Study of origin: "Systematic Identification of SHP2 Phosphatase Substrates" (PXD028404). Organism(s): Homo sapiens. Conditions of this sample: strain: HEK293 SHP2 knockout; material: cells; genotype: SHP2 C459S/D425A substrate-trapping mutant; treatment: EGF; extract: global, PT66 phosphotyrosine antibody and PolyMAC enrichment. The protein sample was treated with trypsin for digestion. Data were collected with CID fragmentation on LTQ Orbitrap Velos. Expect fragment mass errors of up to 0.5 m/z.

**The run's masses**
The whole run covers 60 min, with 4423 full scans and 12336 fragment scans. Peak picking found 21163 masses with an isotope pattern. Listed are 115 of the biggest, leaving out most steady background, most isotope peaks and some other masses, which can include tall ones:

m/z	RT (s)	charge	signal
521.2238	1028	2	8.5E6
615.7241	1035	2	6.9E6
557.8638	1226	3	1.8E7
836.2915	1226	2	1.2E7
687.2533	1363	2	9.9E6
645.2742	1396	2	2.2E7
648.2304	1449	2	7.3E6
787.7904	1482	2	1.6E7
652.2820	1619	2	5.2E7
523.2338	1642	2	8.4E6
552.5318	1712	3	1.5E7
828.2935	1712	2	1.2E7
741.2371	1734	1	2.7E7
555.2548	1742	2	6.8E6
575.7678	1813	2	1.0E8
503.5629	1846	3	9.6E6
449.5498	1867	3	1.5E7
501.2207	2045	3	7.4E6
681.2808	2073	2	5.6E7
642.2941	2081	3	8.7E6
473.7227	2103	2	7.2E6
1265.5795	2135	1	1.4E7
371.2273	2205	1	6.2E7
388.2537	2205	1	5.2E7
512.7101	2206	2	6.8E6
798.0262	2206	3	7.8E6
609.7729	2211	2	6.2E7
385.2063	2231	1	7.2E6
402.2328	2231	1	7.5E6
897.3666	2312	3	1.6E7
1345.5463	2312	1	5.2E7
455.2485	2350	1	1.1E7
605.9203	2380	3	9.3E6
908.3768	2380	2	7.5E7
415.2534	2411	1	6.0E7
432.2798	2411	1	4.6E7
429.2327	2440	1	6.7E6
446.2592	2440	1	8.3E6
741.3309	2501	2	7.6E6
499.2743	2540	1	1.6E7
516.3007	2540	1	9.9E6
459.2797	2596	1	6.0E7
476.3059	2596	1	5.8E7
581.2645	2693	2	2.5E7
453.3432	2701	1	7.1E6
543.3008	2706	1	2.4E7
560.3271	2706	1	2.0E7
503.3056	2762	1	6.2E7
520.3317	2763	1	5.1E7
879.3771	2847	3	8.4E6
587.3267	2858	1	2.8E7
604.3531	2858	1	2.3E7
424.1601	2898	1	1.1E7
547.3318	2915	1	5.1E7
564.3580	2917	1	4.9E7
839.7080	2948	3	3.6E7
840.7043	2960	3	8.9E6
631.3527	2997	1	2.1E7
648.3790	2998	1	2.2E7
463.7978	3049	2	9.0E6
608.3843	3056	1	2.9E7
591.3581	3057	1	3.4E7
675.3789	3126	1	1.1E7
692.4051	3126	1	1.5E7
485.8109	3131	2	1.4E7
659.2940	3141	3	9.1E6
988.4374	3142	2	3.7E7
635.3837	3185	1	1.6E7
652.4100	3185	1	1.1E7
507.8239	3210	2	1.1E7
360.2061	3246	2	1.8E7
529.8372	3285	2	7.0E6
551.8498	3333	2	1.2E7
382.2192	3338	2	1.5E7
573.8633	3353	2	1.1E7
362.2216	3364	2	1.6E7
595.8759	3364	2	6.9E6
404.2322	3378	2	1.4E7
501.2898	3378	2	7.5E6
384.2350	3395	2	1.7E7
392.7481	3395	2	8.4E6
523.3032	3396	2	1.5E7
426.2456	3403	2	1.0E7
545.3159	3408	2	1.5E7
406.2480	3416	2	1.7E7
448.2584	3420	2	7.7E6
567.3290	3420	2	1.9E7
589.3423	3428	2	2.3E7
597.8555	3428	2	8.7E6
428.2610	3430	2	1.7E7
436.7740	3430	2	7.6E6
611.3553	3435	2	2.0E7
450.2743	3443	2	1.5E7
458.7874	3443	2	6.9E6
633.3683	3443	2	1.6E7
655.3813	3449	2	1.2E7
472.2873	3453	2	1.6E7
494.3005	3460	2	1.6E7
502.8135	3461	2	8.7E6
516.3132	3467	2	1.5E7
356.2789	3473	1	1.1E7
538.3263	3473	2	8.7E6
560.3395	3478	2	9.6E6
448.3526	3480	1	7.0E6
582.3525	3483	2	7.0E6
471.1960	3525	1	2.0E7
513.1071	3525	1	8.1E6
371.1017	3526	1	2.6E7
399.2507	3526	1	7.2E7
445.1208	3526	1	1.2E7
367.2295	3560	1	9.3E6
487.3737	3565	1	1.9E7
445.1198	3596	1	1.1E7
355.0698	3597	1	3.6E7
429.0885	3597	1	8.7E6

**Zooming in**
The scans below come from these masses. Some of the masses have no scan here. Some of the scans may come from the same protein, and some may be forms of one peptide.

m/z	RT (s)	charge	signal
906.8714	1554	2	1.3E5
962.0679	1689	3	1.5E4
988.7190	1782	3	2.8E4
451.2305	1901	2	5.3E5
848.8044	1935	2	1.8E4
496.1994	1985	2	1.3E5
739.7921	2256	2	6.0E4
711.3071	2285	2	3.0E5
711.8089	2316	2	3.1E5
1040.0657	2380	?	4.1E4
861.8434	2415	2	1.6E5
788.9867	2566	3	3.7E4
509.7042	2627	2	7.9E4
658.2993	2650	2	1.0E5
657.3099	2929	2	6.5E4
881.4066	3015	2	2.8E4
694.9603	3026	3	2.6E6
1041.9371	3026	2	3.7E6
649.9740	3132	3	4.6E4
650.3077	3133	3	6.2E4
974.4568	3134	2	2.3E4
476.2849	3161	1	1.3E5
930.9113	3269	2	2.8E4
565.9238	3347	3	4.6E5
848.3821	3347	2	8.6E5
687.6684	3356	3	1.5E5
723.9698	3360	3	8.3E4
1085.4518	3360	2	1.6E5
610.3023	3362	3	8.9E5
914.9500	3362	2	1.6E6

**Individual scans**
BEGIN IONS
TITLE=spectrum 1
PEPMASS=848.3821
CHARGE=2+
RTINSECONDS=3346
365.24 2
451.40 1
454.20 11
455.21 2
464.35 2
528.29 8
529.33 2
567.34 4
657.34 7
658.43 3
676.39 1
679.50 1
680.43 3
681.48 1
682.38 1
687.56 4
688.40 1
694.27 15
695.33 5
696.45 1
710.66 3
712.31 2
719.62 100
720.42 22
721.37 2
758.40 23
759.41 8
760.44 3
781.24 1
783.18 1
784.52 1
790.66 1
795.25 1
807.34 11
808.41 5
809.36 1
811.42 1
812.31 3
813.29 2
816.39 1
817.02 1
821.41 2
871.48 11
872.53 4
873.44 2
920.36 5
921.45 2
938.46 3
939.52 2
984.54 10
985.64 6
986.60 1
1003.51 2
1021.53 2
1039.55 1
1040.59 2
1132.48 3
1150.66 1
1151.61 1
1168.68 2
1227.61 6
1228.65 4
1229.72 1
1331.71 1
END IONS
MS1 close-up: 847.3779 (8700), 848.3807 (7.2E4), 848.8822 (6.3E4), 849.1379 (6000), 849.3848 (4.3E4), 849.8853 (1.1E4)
Candidate: EEPIY[+79.9663]IITEYM[+15.9949]AK
Reliability: 0.99
From: Tyrosine-protein kinase Lyn (LYN, P07948)
Peak labels: y3 +M[+15.9949]AK at 365.24 | y4 +Y at 528.29 | y5 +E at 657.34 | y6 +T at 758.40 | y7 +I at 871.48 | y8 +I at 984.54 | y9 +Y[+79.9663] at 1227.61 | y11++ +PI at 719.62 | b7 at 938.46 | b5-H2O at 694.27 | b6-H2O at 807.34 | b7-H2O at 920.36 | y4 M+1 at 529.33 | y5 M+1 at 658.43 | b5-H2O M+1 at 695.33 | y6 M+1 at 759.41 | y7 M+1 at 872.53 | b7 M+1 at 939.52 | y8 M+1 at 985.64 | y9 M+1 at 1228.65

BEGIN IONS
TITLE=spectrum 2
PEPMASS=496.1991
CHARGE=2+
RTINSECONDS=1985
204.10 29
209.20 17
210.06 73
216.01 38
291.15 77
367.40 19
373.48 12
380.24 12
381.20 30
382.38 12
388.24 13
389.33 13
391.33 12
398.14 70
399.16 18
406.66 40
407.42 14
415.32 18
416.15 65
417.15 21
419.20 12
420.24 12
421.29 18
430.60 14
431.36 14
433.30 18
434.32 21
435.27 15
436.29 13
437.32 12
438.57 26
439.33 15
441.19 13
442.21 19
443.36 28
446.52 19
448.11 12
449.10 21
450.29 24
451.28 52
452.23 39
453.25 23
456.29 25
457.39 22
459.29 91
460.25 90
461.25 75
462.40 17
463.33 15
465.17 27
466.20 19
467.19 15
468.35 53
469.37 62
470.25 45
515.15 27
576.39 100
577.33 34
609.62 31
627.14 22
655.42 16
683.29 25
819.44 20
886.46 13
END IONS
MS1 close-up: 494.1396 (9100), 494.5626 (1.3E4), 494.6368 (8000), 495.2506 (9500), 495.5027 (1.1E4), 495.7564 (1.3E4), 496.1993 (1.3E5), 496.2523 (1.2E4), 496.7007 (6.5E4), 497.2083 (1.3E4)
Candidate: DGY[+79.9663]VWSGK
Reliability: 0.99
From: Suppressor of cytokine signaling 4 (SOCS4, Q8WXH5)
Peak labels: y2 +GK at 204.10 | y3 +S at 291.15 | y5 +VW at 576.39 | y6 +Y[+79.9663] at 819.44 | b3 +DGY[+79.9663] at 416.15 | b4 +V at 515.15 | b3-H2O at 398.14 | b5-H2O at 683.29 | b3-H2O M+1 at 399.16 | b3 M+1 at 417.15 | y5 M+1 at 577.33

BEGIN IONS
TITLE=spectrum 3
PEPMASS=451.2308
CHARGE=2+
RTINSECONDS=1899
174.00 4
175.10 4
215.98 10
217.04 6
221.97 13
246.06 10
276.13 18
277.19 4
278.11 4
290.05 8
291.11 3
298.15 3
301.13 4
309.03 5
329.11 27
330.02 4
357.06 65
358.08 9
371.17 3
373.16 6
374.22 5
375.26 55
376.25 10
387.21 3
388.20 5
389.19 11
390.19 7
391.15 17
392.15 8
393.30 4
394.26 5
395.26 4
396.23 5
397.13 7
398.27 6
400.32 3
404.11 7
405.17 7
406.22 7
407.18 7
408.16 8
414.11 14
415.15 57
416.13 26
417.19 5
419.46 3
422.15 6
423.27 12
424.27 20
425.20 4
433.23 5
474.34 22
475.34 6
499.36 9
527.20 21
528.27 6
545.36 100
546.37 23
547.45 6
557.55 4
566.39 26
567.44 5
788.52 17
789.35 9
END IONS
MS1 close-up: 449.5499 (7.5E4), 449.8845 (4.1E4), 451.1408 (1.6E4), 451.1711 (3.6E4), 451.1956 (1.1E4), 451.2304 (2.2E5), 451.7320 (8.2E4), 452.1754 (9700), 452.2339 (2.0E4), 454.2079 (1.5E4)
Candidate: LY[+79.9663]AVVTR
Reliability: 0.99
From: Tyrosine-protein kinase Lyn (LYN, P07948)
Peak labels: y1 +R at 175.10 | y2 +T at 276.13 | y3 +V at 375.26 | y4 +V at 474.34 | y5 +A at 545.36 | y6 +Y[+79.9663] at 788.52 | b2 +LY[+79.9663] at 357.06 | b4 +AV at 527.20 | a2 at 329.11 | b2 M+1 at 358.08 | y3 M+1 at 376.25 | y4 M+1 at 475.34 | y5 M+1 at 546.37 | y6 M+1 at 789.35

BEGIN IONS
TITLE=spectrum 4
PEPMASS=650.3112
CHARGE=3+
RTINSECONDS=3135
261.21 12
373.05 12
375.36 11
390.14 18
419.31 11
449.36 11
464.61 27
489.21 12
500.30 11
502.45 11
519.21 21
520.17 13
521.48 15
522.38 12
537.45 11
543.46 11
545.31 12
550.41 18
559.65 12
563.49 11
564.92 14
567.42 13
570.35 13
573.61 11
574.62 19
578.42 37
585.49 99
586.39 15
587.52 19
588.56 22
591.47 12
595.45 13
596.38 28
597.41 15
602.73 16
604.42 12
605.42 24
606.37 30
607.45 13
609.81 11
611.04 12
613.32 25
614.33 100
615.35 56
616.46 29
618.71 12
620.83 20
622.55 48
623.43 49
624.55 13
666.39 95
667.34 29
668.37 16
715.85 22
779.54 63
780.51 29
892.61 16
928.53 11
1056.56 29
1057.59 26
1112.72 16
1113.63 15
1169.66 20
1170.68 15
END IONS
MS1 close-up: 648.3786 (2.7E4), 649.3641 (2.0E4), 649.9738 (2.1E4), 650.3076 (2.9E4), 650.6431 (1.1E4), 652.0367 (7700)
Candidate: GAPTSTVY[+79.9663]AQILFEENK as its M+1 isotope
Reliability: 0.80
Competing matches: GAPTSTVY[+79.9663]AQ[+0.9840]ILFEENK (0.15)
From: V-set and transmembrane domain-containing protein 4 (VSTM4, Q8IW00)
Peak labels (best match): y2 +NK at 261.21 | y3 +E at 390.14 | y4 +E at 519.21 | y5 +F at 666.39 | y6 +L at 779.54 | y7 +I at 892.61 | b7 at 614.33 | b9 +Y[+79.9663]A at 928.53 | b10 +Q at 1056.56 | b11 +I at 1169.66 | b11++ at 585.49 | b7-H2O at 596.38 | y5 M+1 at 667.34 | y6 M+1 at 780.51 | b11 M+1 at 1170.68

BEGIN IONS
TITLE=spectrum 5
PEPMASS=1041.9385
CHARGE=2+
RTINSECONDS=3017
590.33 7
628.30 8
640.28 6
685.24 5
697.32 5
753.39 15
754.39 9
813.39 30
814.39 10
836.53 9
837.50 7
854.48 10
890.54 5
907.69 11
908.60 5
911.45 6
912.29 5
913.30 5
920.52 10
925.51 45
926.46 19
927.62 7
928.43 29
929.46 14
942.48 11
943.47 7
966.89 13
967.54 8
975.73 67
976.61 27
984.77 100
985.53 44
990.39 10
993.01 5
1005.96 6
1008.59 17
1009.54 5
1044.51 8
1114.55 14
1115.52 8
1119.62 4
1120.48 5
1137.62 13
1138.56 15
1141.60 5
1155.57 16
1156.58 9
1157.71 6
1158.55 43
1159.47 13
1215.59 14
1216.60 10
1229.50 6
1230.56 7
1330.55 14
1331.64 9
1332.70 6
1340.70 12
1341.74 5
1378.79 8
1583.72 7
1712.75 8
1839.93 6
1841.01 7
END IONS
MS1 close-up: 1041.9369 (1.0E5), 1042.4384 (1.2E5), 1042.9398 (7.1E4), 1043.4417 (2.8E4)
Candidate: VLDDFYTATEGQY[+79.9663]QQQP
Reliability: 0.99
From: Tyrosine-protein kinase Lyn (LYN, P07948)
Peak labels: y7 at 928.43 | y9 +TE at 1158.55 | y10 +A at 1229.50 | y11 +T at 1330.55 | b5 at 590.33 | b6 +Y at 753.39 | b7 +T at 854.48 | b8 +A at 925.51 | b10 +TE at 1155.57 | b12 +GQ at 1340.70 | b13 +Y[+79.9663] at 1583.72 | b15 +QQ at 1839.93 | y7-NH3 at 911.45 | y9-NH3 at 1141.60 | b7-H2O at 836.53 | b9-H2O at 1008.59 | b10-H2O at 1137.62 | b6 M+1 at 754.39 | b8 M+1 at 926.46 | y7 M+1 at 929.46 | b10 M+1 at 1156.58 | y9 M+1 at 1159.47 | y11 M+1 at 1331.64 | b12 M+1 at 1341.74 | b15 M+1 at 1841.01

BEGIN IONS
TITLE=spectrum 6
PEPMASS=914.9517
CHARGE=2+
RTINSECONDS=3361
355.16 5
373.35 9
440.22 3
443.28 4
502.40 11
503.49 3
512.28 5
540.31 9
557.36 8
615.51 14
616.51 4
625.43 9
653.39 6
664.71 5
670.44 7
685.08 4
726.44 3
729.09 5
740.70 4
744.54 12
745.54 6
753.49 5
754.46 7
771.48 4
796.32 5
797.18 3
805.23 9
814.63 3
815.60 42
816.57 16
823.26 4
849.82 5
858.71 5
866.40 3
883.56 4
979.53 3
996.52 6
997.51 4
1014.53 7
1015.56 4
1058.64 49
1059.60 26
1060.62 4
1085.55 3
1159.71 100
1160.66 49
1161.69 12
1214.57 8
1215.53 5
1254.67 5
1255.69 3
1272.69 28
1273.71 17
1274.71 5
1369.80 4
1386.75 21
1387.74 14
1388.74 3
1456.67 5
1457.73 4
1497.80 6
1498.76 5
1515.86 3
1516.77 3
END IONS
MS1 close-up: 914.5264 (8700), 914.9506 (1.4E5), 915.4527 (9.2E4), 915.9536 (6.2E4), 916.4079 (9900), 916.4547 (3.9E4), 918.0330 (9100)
Candidate: IAEENLTY[+79.9663]AELELIK
Reliability: 0.99
From: V-set and transmembrane domain-containing protein 4 (VSTM4, Q8IW00)
Peak labels: y3 +LIK at 373.35 | y4 +E at 502.40 | y5 +L at 615.51 | y6 +E at 744.54 | y7 +A at 815.60 | y8 +Y[+79.9663] at 1058.64 | y9 +T at 1159.71 | y10 +L at 1272.69 | y11 +N at 1386.75 | y12 +E at 1515.86 | b4 at 443.28 | b5 +N at 557.36 | b6 +L at 670.44 | b7 +T at 771.48 | b8 +Y[+79.9663] at 1014.53 | b9 +A at 1085.55 | b10 +E at 1214.57 | b12 +LE at 1456.67 | y6-H2O at 726.44 | y10-H2O at 1254.67 | y11-NH3 at 1369.80 | y12-H2O at 1497.80 | b5-NH3 at 540.31 | b6-NH3 at 653.39 | b7-H2O at 753.49 | b7-NH3 at 754.46 | b8-H2O at 996.52 | y4 M+1 at 503.49 | y5 M+1 at 616.51 | y6 M+1 at 745.54 | y7 M+1 at 816.57 | b8 M+1 at 1015.56 | y8 M+1 at 1059.60 | y9 M+1 at 1160.66 | b10 M+1 at 1215.53 | y10 M+1 at 1273.71 | y11 M+1 at 1387.74 | b12 M+1 at 1457.73 | y12 M+1 at 1516.77

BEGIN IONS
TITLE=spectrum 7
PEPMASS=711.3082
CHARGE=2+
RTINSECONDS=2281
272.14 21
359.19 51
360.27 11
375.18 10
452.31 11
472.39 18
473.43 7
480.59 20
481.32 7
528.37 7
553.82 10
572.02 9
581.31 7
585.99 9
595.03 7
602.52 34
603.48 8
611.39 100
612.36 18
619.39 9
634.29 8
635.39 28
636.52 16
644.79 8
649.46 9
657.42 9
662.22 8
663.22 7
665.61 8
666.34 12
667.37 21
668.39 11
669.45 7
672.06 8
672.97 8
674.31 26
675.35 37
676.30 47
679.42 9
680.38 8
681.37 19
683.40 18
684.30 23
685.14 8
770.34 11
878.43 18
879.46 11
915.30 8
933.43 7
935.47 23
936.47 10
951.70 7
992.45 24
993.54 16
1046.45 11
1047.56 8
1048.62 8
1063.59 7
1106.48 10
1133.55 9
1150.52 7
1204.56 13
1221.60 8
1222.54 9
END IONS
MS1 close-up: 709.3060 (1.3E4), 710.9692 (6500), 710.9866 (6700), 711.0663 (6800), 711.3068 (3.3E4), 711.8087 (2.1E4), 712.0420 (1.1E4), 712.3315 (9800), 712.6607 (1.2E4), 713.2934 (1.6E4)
Candidate: SLDNGGY[+79.9663]YISPR
Reliability: 0.99
From: Tyrosine-protein kinase Lyn (LYN, P07948)
Peak labels: y2 +PR at 272.14 | y3 +S at 359.19 | y4 +I at 472.39 | y5 +Y at 635.39 | y6 +Y[+79.9663] at 878.43 | y7 +G at 935.47 | y8 +G at 992.45 | y9 +N at 1106.48 | y9++ at 553.82 | y10 +D at 1221.60 | y10++ at 611.39 | b9 at 1063.59 | b10 +S at 1150.52 | y10-H2O++ at 602.52 | b7-NH3 at 770.34 | b8-NH3 at 933.43 | b9-NH3 at 1046.45 | b10-NH3 at 1133.55 | y3 M+1 at 360.27 | y4 M+1 at 473.43 | y6 M+1 at 879.46 | y7 M+1 at 936.47 | y8 M+1 at 993.54 | b9-NH3 M+1 at 1047.56

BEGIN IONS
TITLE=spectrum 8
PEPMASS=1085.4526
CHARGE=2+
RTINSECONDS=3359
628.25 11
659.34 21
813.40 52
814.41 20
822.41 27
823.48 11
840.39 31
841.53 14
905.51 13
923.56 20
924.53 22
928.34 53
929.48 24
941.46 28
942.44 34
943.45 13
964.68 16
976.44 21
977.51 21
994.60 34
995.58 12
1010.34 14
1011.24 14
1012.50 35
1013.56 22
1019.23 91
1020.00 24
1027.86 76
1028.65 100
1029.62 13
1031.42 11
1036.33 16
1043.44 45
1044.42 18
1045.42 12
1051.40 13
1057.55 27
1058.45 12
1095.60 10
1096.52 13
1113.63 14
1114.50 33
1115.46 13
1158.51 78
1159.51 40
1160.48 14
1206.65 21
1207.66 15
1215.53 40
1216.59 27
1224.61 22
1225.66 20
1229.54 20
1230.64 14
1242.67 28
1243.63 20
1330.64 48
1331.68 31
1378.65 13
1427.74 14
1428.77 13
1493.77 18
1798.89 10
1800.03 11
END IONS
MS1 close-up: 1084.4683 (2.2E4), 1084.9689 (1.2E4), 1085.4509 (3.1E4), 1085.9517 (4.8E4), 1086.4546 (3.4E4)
Against scan 5, the neutral mass is about 87.03 Da heavier. Recurring here: that scan's y7, y9, y10 and y11. Shifted by that mass: scan 5's b6 to 840.39 (b7 here), b7 to 941.46 (b8 here), b8 to 1012.50 (b9 here), b10 to 1242.67 (b11 here), b12 to 1427.74 (b13 here).
Candidate: SVLDDFYTATEGQY[+79.9663]QQQP
Reliability: 0.90
From: Tyrosine-protein kinase Lyn (LYN, P07948)
Peak labels: y7 at 928.34 | y8 +E at 1057.55 | y9 +T at 1158.51 | y10 +A at 1229.54 | y11 +T at 1330.64 | y12 +Y at 1493.77 | b7 at 840.39 | b8 +T at 941.46 | b9 +A at 1012.50 | b10 +T at 1113.63 | b11 +E at 1242.67 | b13 +GQ at 1427.74 | b15 +Y[+79.9663]Q at 1798.89 | b6-H2O at 659.34 | b7-H2O at 822.41 | b10-H2O at 1095.60 | b11-H2O at 1224.61 | b7-H2O M+1 at 823.48 | b7 M+1 at 841.53 | y7 M+1 at 929.48 | b9 M+1 at 1013.56 | y8 M+1 at 1058.45 | y9 M+1 at 1159.51 | b11-H2O M+1 at 1225.66 | y10 M+1 at 1230.64 | b11 M+1 at 1243.63 | y11 M+1 at 1331.68 | b13 M+1 at 1428.77 | b15 M+1 at 1800.03

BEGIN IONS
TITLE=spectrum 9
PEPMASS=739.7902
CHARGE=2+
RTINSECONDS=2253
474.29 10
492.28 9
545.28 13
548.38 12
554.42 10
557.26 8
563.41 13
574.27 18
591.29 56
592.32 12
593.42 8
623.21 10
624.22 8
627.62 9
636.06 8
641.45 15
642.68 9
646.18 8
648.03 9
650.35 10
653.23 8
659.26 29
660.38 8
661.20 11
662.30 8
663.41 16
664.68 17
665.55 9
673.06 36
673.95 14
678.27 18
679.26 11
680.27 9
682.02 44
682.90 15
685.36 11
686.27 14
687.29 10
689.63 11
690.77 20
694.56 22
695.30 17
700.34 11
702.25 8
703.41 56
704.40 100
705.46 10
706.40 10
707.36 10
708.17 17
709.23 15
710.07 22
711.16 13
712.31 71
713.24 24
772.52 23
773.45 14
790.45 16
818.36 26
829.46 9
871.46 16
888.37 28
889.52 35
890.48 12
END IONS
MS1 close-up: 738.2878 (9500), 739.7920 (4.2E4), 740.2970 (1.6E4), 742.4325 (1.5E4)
Candidate: SS[+79.9663]TSFANIQENSN
Reliability: 0.35
Competing matches: SSTS[+79.9663]FANIQENSN (0.25); SST[+79.9663]SFANIQENSN (0.20); S[+79.9663]STSFANIQENSN (0.15)
From: Osteopetrosis-associated transmembrane protein 1 (OSTM1, Q86WC4)
Peak labels (best match): y5 at 591.29 | y6 +I at 704.40 | y7 +N at 818.36 | y8 +A at 889.52 | b6 at 661.20 | b8 +NI at 888.37 | y5-NH3 at 574.27 | b5-H3PO4 at 492.28 | b8-H3PO4 at 790.45 | y5 M+1 at 592.32 | y6 M+1 at 705.46 | y8 M+1 at 890.48

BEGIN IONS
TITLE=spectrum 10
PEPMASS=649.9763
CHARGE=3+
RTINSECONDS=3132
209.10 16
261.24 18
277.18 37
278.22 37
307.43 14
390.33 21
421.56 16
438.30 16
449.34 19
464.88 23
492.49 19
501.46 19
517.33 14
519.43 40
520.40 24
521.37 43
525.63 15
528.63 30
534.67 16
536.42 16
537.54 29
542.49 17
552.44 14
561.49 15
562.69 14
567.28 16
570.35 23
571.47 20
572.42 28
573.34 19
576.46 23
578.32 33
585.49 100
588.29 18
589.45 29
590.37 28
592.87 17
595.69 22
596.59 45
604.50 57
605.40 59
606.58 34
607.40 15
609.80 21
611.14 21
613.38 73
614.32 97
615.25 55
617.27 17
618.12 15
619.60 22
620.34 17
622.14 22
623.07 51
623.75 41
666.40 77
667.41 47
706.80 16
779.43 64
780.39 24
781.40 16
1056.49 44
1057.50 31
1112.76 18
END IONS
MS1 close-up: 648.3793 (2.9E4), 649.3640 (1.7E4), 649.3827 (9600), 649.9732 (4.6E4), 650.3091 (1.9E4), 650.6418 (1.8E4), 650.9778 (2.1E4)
Candidate: GAPTSTVY[+79.9663]AQILFEENK
Reliability: 0.85
From: V-set and transmembrane domain-containing protein 4 (VSTM4, Q8IW00)
Peak labels: y2 +NK at 261.24 | y3 +E at 390.33 | y4 +E at 519.43 | y5 +F at 666.40 | y6 +L at 779.43 | b7 at 614.32 | b9++ +Y[+79.9663]A at 464.88 | b10 +Q at 1056.49 | b10++ at 528.63 | b11++ +I at 585.49 | b11-H2O++ at 576.46 | y6 M+1 at 780.39 | b10 M+1 at 1057.50

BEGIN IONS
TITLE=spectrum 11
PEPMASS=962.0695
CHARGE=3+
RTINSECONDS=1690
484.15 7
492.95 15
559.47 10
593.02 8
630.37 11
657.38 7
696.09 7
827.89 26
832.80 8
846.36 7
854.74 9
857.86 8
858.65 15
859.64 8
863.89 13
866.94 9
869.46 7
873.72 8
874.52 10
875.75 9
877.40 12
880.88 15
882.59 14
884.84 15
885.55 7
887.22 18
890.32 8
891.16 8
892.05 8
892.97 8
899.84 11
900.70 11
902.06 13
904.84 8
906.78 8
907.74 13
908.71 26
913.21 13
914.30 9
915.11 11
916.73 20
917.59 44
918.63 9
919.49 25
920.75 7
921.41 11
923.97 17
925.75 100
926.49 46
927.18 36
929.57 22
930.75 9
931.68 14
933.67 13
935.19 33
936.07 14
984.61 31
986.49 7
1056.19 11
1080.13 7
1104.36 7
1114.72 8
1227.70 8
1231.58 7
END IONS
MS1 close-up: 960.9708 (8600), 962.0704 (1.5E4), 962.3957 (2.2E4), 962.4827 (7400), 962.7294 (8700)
Candidate: [+42.0106]-TTESGSDSES[+79.9663]KPDQEAEPQEAAGAQGR
Reliability: 0.25
Competing matches: [+42.0106]-TTES[+79.9663]GSDSESKPDQEAEPQEAAGAQGR (0.20); [+42.0106]-TTESGS[+79.9663]DSESKPDQEAEPQEAAGAQGR (0.15); [+42.0106]-T[+79.9663]TESGSDSESKPDQEAEPQEAAGAQGR (0.10)
From: Isoform 2 of Band 4.1-like protein 3 (EPB41L3, Q9Y2J2-2) (or a close relative), if the peptide is right
Peak labels (best match): y9 at 887.22 | y10 +P at 984.61 | y13++ +EAE at 657.38 | b23++ at 1227.70 | y18-H3PO4++ at 925.75 | b16-H2O++ at 877.40 | precursor-H3PO4+++ at 929.57

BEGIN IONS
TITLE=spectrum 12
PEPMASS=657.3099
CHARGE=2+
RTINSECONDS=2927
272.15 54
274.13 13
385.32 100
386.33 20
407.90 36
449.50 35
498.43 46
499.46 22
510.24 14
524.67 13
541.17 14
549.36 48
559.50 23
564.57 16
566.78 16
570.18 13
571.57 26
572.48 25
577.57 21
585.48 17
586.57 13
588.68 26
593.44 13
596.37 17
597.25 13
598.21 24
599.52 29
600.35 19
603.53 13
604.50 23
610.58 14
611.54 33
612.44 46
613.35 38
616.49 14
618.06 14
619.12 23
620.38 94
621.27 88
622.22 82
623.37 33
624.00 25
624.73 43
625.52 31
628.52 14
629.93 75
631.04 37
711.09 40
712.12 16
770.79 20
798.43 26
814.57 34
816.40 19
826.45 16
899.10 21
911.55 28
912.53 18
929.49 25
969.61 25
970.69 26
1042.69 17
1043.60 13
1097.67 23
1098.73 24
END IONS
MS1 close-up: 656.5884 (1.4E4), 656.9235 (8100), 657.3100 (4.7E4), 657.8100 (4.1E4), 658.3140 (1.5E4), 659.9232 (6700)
Candidate: TDQENKDPNPR
Reliability: 0.90
From: Protein phosphatase 1 regulatory inhibitor subunit 16B (PPP1R16B, Q96T49)
Peak labels: y2 +PR at 272.15 | y5 +DPN at 598.21 | y8 +ENK at 969.61 | y9 +Q at 1097.67 | y9++ at 549.36

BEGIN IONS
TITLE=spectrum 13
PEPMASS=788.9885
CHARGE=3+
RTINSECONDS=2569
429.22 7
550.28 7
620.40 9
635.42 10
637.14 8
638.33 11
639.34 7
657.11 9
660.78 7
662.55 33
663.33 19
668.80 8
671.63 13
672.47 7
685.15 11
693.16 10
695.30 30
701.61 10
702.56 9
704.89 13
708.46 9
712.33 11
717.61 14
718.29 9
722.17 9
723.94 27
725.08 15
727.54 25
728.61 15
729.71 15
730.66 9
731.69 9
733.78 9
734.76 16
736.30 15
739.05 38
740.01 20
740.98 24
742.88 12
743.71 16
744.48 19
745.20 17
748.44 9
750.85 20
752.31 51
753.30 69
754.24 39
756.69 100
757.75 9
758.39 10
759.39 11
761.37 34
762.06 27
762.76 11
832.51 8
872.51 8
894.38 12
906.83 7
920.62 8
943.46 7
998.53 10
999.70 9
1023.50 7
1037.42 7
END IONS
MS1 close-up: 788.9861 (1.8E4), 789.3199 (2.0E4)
Candidate: no confident match

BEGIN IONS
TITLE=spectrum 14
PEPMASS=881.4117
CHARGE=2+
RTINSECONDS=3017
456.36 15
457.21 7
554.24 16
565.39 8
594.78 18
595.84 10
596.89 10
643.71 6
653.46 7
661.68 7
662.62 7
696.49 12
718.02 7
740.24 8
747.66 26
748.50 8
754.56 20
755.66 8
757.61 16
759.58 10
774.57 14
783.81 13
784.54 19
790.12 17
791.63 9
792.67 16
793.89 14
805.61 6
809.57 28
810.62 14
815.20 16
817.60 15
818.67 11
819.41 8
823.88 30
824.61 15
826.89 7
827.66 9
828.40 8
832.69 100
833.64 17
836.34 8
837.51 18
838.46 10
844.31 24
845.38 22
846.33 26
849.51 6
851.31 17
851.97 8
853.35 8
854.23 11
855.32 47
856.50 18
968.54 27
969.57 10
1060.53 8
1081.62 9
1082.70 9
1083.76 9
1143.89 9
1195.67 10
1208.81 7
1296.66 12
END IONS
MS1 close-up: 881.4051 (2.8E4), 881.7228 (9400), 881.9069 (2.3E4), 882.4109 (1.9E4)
Candidate: GIS[+79.9663]QTNLITTVT[+79.9663]PEK
Reliability: 0.90
Competing matches: GISQT[+79.9663]NLITTVT[+79.9663]PEK (0.05)
From: Isoform 2 of Band 4.1-like protein 3 (EPB41L3, Q9Y2J2-2) (or a close relative)
Peak labels (best match): y4 at 554.24 | y6 +TV at 754.56 | y7 +T at 855.32 | y8 +I at 968.54 | y9 +L at 1081.62 | y10 +N at 1195.67 | y11 +T at 1296.66 | b11 at 1208.81 | y4-H3PO4 at 456.36 | b7-H3PO4 at 696.49 | b8-H3PO4 at 809.57 | precursor-H3PO4++ at 832.69 | y6 M+1 at 755.66 | b8-H3PO4 M+1 at 810.62 | y7 M+1 at 856.50 | y8 M+1 at 969.57

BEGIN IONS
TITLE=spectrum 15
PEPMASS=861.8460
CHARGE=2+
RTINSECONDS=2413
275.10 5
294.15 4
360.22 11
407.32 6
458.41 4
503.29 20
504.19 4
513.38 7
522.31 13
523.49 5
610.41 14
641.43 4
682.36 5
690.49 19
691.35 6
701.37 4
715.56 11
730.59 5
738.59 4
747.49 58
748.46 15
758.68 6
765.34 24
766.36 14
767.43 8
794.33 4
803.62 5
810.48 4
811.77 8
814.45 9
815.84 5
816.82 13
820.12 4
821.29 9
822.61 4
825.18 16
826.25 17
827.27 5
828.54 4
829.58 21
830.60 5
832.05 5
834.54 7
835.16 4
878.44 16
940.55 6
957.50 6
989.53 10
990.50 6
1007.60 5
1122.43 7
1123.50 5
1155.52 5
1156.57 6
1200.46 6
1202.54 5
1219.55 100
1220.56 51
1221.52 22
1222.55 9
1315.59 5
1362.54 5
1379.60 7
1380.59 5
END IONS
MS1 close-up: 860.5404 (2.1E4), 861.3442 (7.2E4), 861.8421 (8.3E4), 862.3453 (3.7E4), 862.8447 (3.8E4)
Candidate: VENC[+58.0055]PDELY[+79.9663]DIM[+15.9949]K
Reliability: 0.90
From: Tyrosine-protein kinase Lyn (LYN, P07948)
Peak labels: y2 +M[+15.9949]K at 294.15 | y3 +I at 407.32 | y4 +D at 522.31 | y5 +Y[+79.9663] at 765.34 | y6 +L at 878.44 | y7 +E at 1007.60 | y8 +D at 1122.43 | y9 +P at 1219.55 | y9++ at 610.41 | y7-H2O at 989.53 | y9-NH3 at 1202.54 | y10-H2O at 1362.54 | b8-H2O at 940.55 | y11++ or y5-H2O at 747.49 | y4 M+1 at 523.49 | y5 M+1 at 766.36 | y8 M+1 at 1123.50 | y9 M+1 at 1220.56

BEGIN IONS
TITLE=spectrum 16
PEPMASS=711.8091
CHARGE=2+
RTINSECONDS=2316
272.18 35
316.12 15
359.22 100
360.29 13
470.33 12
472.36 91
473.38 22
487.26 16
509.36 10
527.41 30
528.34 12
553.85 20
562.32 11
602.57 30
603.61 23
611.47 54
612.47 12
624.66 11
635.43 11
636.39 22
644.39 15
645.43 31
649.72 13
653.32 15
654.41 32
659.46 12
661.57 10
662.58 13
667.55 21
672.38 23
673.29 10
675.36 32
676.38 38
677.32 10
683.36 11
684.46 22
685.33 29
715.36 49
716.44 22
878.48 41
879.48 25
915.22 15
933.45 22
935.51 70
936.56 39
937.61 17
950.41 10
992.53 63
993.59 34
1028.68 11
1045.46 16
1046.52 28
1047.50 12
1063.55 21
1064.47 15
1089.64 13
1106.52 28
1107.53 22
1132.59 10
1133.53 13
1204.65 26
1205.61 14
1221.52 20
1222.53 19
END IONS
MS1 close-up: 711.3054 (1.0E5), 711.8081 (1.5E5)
Candidate: SLDNGGYY[+79.9663]ISPR as its M+1 isotope
Reliability: 0.55
Competing matches: SLDNGGY[+79.9663]YISPR as its M+1 isotope (0.45)
From: Tyrosine-protein kinase Lyn (LYN, P07948)
Peak labels (best match): y2 +PR at 272.18 | y3 +S at 359.22 | y4 +I at 472.36 | y5 +Y[+79.9663] at 715.36 | y6 +Y at 878.48 | y7 +G at 935.51 | y8 +G at 992.53 | y9 +N at 1106.52 | y9++ at 553.85 | y10 +D at 1221.52 | y10++ at 611.47 | b3 +SLD at 316.12 | b5 +NG at 487.26 | b8 +GYY[+79.9663] at 950.41 | b9 +I at 1063.55 | b5-NH3 at 470.33 | b8-NH3 at 933.45 | b9-H2O at 1045.46 | b9-NH3 at 1046.52 | b10-H2O at 1132.59 | b10-NH3 at 1133.53 | y3 M+1 at 360.29 | y4 M+1 at 473.38 | y5 M+1 at 716.44 | y6 M+1 at 879.48 | y7 M+1 at 936.56 | y8 M+1 at 993.59 | b9-NH3 M+1 at 1047.50 | b9 M+1 at 1064.47 | y9 M+1 at 1107.53 | y10 M+1 at 1222.53

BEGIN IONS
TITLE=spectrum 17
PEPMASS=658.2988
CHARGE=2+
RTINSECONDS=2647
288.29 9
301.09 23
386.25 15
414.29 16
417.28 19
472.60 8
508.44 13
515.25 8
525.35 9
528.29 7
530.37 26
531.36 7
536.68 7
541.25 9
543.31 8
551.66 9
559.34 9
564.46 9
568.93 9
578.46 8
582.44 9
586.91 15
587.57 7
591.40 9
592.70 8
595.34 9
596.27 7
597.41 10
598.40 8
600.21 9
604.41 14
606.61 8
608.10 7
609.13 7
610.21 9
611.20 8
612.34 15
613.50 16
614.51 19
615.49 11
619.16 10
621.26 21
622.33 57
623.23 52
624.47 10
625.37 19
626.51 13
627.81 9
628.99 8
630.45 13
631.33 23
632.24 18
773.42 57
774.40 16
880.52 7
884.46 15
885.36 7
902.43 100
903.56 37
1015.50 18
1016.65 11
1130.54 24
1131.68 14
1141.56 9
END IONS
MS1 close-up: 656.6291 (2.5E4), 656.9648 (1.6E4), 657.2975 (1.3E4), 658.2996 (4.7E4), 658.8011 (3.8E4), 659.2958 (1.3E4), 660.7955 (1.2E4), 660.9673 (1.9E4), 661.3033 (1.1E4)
Candidate: GQDIEY[+79.9663]IEIR
Reliability: 0.99
From: DNA repair protein RAD50 (RAD50, Q92878)
Peak labels: y2 +IR at 288.29 | y3 +E at 417.28 | y4 +I at 530.37 | y5 +Y[+79.9663] at 773.42 | y6 +E at 902.43 | y7 +I at 1015.50 | y7++ at 508.44 | y8 +D at 1130.54 | b3 +GQD at 301.09 | b4 +I at 414.29 | b5 +E at 543.31 | b9 at 1141.56 | y6-H2O at 884.46 | b5-H2O at 525.35 | a4 at 386.25 | y4 M+1 at 531.36 | y5 M+1 at 774.40 | y6 M+1 at 903.56 | y7 M+1 at 1016.65 | y8 M+1 at 1131.68

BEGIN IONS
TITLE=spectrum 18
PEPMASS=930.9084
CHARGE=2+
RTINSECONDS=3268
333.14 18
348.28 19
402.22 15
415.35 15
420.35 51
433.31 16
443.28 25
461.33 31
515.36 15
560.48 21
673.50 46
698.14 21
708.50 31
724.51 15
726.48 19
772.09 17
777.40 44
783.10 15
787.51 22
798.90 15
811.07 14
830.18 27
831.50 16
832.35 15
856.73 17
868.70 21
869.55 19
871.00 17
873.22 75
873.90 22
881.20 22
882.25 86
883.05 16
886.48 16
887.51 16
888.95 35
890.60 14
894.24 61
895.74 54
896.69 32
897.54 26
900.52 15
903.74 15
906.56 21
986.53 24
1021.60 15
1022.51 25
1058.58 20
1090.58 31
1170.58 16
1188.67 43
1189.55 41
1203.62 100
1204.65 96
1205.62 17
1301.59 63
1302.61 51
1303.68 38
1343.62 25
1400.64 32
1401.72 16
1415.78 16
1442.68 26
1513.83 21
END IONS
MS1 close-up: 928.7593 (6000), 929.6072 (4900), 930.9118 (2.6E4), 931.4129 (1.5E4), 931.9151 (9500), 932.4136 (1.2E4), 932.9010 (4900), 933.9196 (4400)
Candidate: EAFLVLS[+79.9663]DEEDISGEK
Reliability: 0.99
From: Activating transcription factor 7-interacting protein 1 (ATF7IP, Q6VMQ6)
Peak labels: y3 +GEK at 333.14 | y4 +S at 420.35 | y7 +EDI at 777.40 | y8 +E at 906.56 | y9 +D at 1021.60 | y10 +S[+79.9663] at 1188.67 | y11 +L at 1301.59 | y12 +V at 1400.64 | y13 +L at 1513.83 | b3 +EAF at 348.28 | b4 +L at 461.33 | b5 +V at 560.48 | b6 +L at 673.50 | y4-H2O at 402.22 | y5-H2O at 515.36 | y10-H3PO4 at 1090.58 | y11-H3PO4 at 1203.62 | y13-H3PO4 at 1415.78 | y13-H3PO4++ at 708.50 | b4-H2O at 443.28 | b9-H3PO4 at 986.53 | a4 at 433.31 | precursor-H3PO4++ at 882.25 | y11 M+1 at 1302.61 | y12 M+1 at 1401.72

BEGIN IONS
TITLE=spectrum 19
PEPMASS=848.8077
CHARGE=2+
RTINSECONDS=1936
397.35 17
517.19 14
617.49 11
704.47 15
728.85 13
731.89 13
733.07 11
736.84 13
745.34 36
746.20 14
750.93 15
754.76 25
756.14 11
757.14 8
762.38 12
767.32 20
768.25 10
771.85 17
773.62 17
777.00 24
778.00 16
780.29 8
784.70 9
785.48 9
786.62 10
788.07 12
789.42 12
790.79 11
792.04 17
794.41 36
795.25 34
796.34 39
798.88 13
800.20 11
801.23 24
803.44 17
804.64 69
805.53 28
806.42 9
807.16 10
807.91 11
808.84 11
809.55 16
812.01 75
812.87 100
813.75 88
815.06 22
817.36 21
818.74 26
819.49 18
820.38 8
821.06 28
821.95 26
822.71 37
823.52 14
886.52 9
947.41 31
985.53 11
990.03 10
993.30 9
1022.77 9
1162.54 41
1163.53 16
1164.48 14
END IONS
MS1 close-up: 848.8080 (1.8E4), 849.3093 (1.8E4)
Candidate: [+42.0106]-M[+15.9949]DTESQY[+79.9663]SGYSYK
Reliability: 0.85
From: Vang-like protein 2 (VANGL2, Q9ULK5)
Peak labels: y3 +SYK at 397.35 | y5 +GY at 617.49 | y6 +S at 704.47 | y7 +Y[+79.9663] at 947.41 | y9 +SQ at 1162.54 | b7 at 993.30 | b4-H2O at 517.19 | y9 M+1 at 1163.53

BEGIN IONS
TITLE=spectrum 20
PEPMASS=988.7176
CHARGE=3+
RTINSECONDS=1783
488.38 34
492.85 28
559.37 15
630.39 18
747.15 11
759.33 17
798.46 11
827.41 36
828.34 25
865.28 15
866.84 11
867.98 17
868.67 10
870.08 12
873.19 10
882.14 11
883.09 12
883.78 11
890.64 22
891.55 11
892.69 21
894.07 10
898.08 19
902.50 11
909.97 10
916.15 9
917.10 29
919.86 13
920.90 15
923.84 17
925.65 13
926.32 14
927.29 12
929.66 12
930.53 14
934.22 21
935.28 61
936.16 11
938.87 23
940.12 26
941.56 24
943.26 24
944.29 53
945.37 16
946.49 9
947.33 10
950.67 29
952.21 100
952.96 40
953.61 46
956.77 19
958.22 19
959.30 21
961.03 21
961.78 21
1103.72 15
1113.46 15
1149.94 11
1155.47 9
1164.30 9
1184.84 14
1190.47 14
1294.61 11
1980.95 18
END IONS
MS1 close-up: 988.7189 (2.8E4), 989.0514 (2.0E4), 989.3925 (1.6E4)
Candidate: [+42.0106]-TTES[+79.9663]GS[+79.9663]DSESKPDQEAEPQEAAGAQGR
Reliability: 0.15
Competing matches: [+42.0106]-T[+79.9663]TES[+79.9663]GSDSESKPDQEAEPQEAAGAQGR (0.15); [+42.0106]-T[+79.9663]TESGS[+79.9663]DSESKPDQEAEPQEAAGAQGR (0.10); [+42.0106]-TT[+79.9663]ES[+79.9663]GSDSESKPDQEAEPQEAAGAQGR (0.10)
From: Isoform 2 of Band 4.1-like protein 3 (EPB41L3, Q9Y2J2-2) (or a close relative), if the peptide is right
Peak labels (best match): y5 at 488.38 | y6 +A at 559.37 | y7 +A at 630.39 | y8 +E at 759.33 | y10++ +PQ at 492.85 | y11 +E at 1113.46 | y16++ at 827.41 | y18++ +SK at 935.28 | b16++ at 926.32 | b19++ +EPQ at 1103.72 | b6-H2O at 747.15

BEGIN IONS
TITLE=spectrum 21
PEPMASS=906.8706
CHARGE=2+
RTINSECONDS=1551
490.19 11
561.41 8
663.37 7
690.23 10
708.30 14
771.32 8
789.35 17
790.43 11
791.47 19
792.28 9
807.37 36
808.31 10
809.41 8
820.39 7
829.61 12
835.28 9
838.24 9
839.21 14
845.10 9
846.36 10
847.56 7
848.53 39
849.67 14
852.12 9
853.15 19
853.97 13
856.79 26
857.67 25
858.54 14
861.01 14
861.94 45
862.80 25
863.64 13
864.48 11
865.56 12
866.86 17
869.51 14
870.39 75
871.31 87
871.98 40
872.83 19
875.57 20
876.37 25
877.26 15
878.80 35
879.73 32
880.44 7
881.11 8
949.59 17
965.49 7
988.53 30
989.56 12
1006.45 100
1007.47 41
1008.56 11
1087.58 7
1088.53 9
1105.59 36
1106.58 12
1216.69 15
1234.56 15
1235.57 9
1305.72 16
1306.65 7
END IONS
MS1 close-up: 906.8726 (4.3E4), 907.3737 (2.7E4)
Candidate: DSM[+15.9949]SAAEVGTGQY[+79.9663]ATTK
Reliability: 0.90
From: Isoform 2 of Band 4.1-like protein 3 (EPB41L3, Q9Y2J2-2) (or a close relative)
Peak labels: y5 at 663.37 | y6 +Q at 791.47 | y7 +G at 848.53 | y8 +T at 949.59 | y9 +G at 1006.45 | y10 +V at 1105.59 | y11 +E at 1234.56 | y12 +A at 1305.72 | b7 at 708.30 | b8 +V at 807.37 | b10 +GT at 965.49 | y10-H2O at 1087.58 | y11-H2O at 1216.69 | b5-H2O at 490.19 | b6-H2O at 561.41 | b7-H2O at 690.23 | b8-H2O at 789.35 | b9-H2O at 846.36 | b8-H2O M+1 at 790.43 | y6 M+1 at 792.28 | b8 M+1 at 808.31 | y9 M+1 at 1007.47 | y10 M+1 at 1106.58 | y11 M+1 at 1235.57 | y12 M+1 at 1306.65

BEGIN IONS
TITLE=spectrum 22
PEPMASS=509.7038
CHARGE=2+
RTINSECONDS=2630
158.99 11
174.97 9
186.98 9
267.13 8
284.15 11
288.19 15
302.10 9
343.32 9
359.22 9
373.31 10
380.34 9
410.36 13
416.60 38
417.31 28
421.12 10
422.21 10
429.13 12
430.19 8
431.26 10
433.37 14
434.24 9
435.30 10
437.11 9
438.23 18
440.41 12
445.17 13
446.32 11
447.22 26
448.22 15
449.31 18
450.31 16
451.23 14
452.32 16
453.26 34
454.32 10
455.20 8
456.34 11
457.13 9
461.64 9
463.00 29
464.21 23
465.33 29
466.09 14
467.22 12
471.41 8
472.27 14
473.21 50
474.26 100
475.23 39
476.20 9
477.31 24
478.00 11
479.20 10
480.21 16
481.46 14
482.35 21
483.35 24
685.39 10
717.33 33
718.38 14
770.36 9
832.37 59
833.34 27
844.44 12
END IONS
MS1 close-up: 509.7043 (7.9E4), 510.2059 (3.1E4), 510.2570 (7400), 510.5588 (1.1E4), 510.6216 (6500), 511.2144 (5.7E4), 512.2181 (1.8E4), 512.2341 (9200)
Candidate: DADY[+79.9663]WLR
Reliability: 0.95
From: Phosphatidylinositol 4-kinase type 2-alpha (PI4K2A, Q9BTU6)
Peak labels: y1 +R at 174.97 | y2 +L at 288.19 | y3 +W at 474.26 | y4 +Y[+79.9663] at 717.33 | y5 +D at 832.37 | y5++ at 416.60 | y6++ +A at 452.32 | b2 +DA at 186.98 | b3 +D at 302.10 | b6 +Y[+79.9663]WL at 844.44 | y3-H2O at 456.34 | b3-H2O at 284.15 | y3 M+1 at 475.23 | y4 M+1 at 718.38 | y5 M+1 at 833.34

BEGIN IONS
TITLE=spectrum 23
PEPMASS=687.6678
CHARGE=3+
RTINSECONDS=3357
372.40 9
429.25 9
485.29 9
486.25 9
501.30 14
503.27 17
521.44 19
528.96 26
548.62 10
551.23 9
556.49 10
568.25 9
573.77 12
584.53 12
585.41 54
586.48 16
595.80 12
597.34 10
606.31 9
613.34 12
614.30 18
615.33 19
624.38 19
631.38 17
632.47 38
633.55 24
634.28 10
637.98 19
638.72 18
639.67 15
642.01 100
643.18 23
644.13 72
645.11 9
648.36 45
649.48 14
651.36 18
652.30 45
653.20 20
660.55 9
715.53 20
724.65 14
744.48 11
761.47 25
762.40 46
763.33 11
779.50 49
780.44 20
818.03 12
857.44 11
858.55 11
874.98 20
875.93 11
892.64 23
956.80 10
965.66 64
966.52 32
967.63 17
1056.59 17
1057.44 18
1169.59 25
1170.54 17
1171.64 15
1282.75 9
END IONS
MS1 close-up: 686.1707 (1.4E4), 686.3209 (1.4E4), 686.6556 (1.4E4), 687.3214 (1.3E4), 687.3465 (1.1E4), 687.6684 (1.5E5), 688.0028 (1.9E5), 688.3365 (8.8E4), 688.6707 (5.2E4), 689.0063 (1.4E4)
Relative to scan 10, the neutral mass is about 113.07 Da heavier. Recurring here: scan 10's b10, b10++ and b11++. Shifted by that mass: scan 10's y3 to 503.27 (y4 here), y4 to 632.47 (y5 here), y5 to 779.50 (y6 here), y6 to 892.64 (y7 here).
Candidate: GAPTSTVY[+79.9663]AQILFEENKL
Reliability: 0.99
From: V-set and transmembrane domain-containing protein 4 (VSTM4, Q8IW00)
Peak labels: y4 at 503.27 | y5 +E at 632.47 | y6 +F at 779.50 | y7 +L at 892.64 | y11++ at 724.65 | b8 at 857.44 | b10 +AQ at 1056.59 | b10++ at 528.96 | b11 +I at 1169.59 | b11++ at 585.41 | b12 +L at 1282.75 | b12++ at 642.01 | b17++ at 965.66 | y6-H2O at 761.47 | b7 or y5-H2O at 614.30 | b13++ or y11-H2O++ at 715.53 | y6 M+1 at 780.44 | b11 M+1 at 1170.54

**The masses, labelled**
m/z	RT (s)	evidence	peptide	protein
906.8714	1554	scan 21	DSM[+15.9949]SAAEVGTGQY[+79.9663]ATTK	EPB41L3 (or a close relative)
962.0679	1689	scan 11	[+42.0106]-TTESGSDSES[+79.9663]KPDQEAEPQEAAGAQGR (only a guess)	EPB41L3 (or a close relative), if the peptide is right
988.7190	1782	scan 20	[+42.0106]-TTES[+79.9663]GS[+79.9663]DSESKPDQEAEPQEAAGAQGR (only a guess)	EPB41L3 (or a close relative), if the peptide is right
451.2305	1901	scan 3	LY[+79.9663]AVVTR	LYN
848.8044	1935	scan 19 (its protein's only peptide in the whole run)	[+42.0106]-M[+15.9949]DTESQY[+79.9663]SGYSYK	VANGL2 (rests on one peptide)
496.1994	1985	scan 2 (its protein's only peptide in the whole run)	DGY[+79.9663]VWSGK	SOCS4 (rests on one peptide)
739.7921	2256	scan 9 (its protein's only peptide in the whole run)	SS[+79.9663]TSFANIQENSN (site uncertain)	OSTM1 (rests on one peptide)
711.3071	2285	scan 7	SLDNGGY[+79.9663]YISPR	LYN
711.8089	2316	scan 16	SLDNGGYY[+79.9663]ISPR as its M+1 isotope (site uncertain)	LYN
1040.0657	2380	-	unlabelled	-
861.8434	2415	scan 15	VENC[+58.0055]PDELY[+79.9663]DIM[+15.9949]K	LYN
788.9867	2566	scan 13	unlabelled	-
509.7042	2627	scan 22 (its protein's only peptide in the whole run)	DADY[+79.9663]WLR	PI4K2A (rests on one peptide)
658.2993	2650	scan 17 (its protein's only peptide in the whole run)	GQDIEY[+79.9663]IEIR	RAD50 (rests on one peptide)
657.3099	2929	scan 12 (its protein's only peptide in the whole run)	TDQENKDPNPR	PPP1R16B (rests on one peptide)
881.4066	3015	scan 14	GIS[+79.9663]QTNLITTVT[+79.9663]PEK (site uncertain)	EPB41L3 (or a close relative)
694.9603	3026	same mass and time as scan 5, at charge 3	VLDDFYTATEGQY[+79.9663]QQQP	LYN
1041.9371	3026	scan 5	VLDDFYTATEGQY[+79.9663]QQQP	LYN
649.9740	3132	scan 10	GAPTSTVY[+79.9663]AQILFEENK	VSTM4
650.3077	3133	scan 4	GAPTSTVY[+79.9663]AQILFEENK as its M+1 isotope (uncertain)	VSTM4
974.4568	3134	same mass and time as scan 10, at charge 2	GAPTSTVY[+79.9663]AQILFEENK	VSTM4
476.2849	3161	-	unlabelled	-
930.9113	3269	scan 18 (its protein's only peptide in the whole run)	EAFLVLS[+79.9663]DEEDISGEK	ATF7IP (rests on one peptide)
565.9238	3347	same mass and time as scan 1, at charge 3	EEPIY[+79.9663]IITEYM[+15.9949]AK	LYN
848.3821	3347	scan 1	EEPIY[+79.9663]IITEYM[+15.9949]AK	LYN
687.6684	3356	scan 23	GAPTSTVY[+79.9663]AQILFEENKL	VSTM4
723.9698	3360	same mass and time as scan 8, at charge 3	SVLDDFYTATEGQY[+79.9663]QQQP	LYN
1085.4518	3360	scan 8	SVLDDFYTATEGQY[+79.9663]QQQP	LYN
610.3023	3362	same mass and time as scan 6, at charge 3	IAEENLTY[+79.9663]AELELIK	VSTM4
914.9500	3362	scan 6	IAEENLTY[+79.9663]AELELIK	VSTM4

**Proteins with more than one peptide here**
- Scans 1, 3, 5, 7, 8, 15 and 16: 6 peptides of Tyrosine-protein kinase Lyn (LYN, P07948). These scans cover residues 187-198, 305-324, 465-477 and 495-512 of its 512 residues.
- Scans 4, 6, 10 and 23: 3 peptides of V-set and transmembrane domain-containing protein 4 (VSTM4, Q8IW00). These scans cover residues 282-296 and 303-320 of its 320 residues.
- Scans 14 and 21: 2 peptides of Isoform 2 of Band 4.1-like protein 3 (EPB41L3, Q9Y2J2-2). These scans cover residues 459-490 of its 865 residues. Each could also come from a close relative. Scans 11 and 20 may belong here too.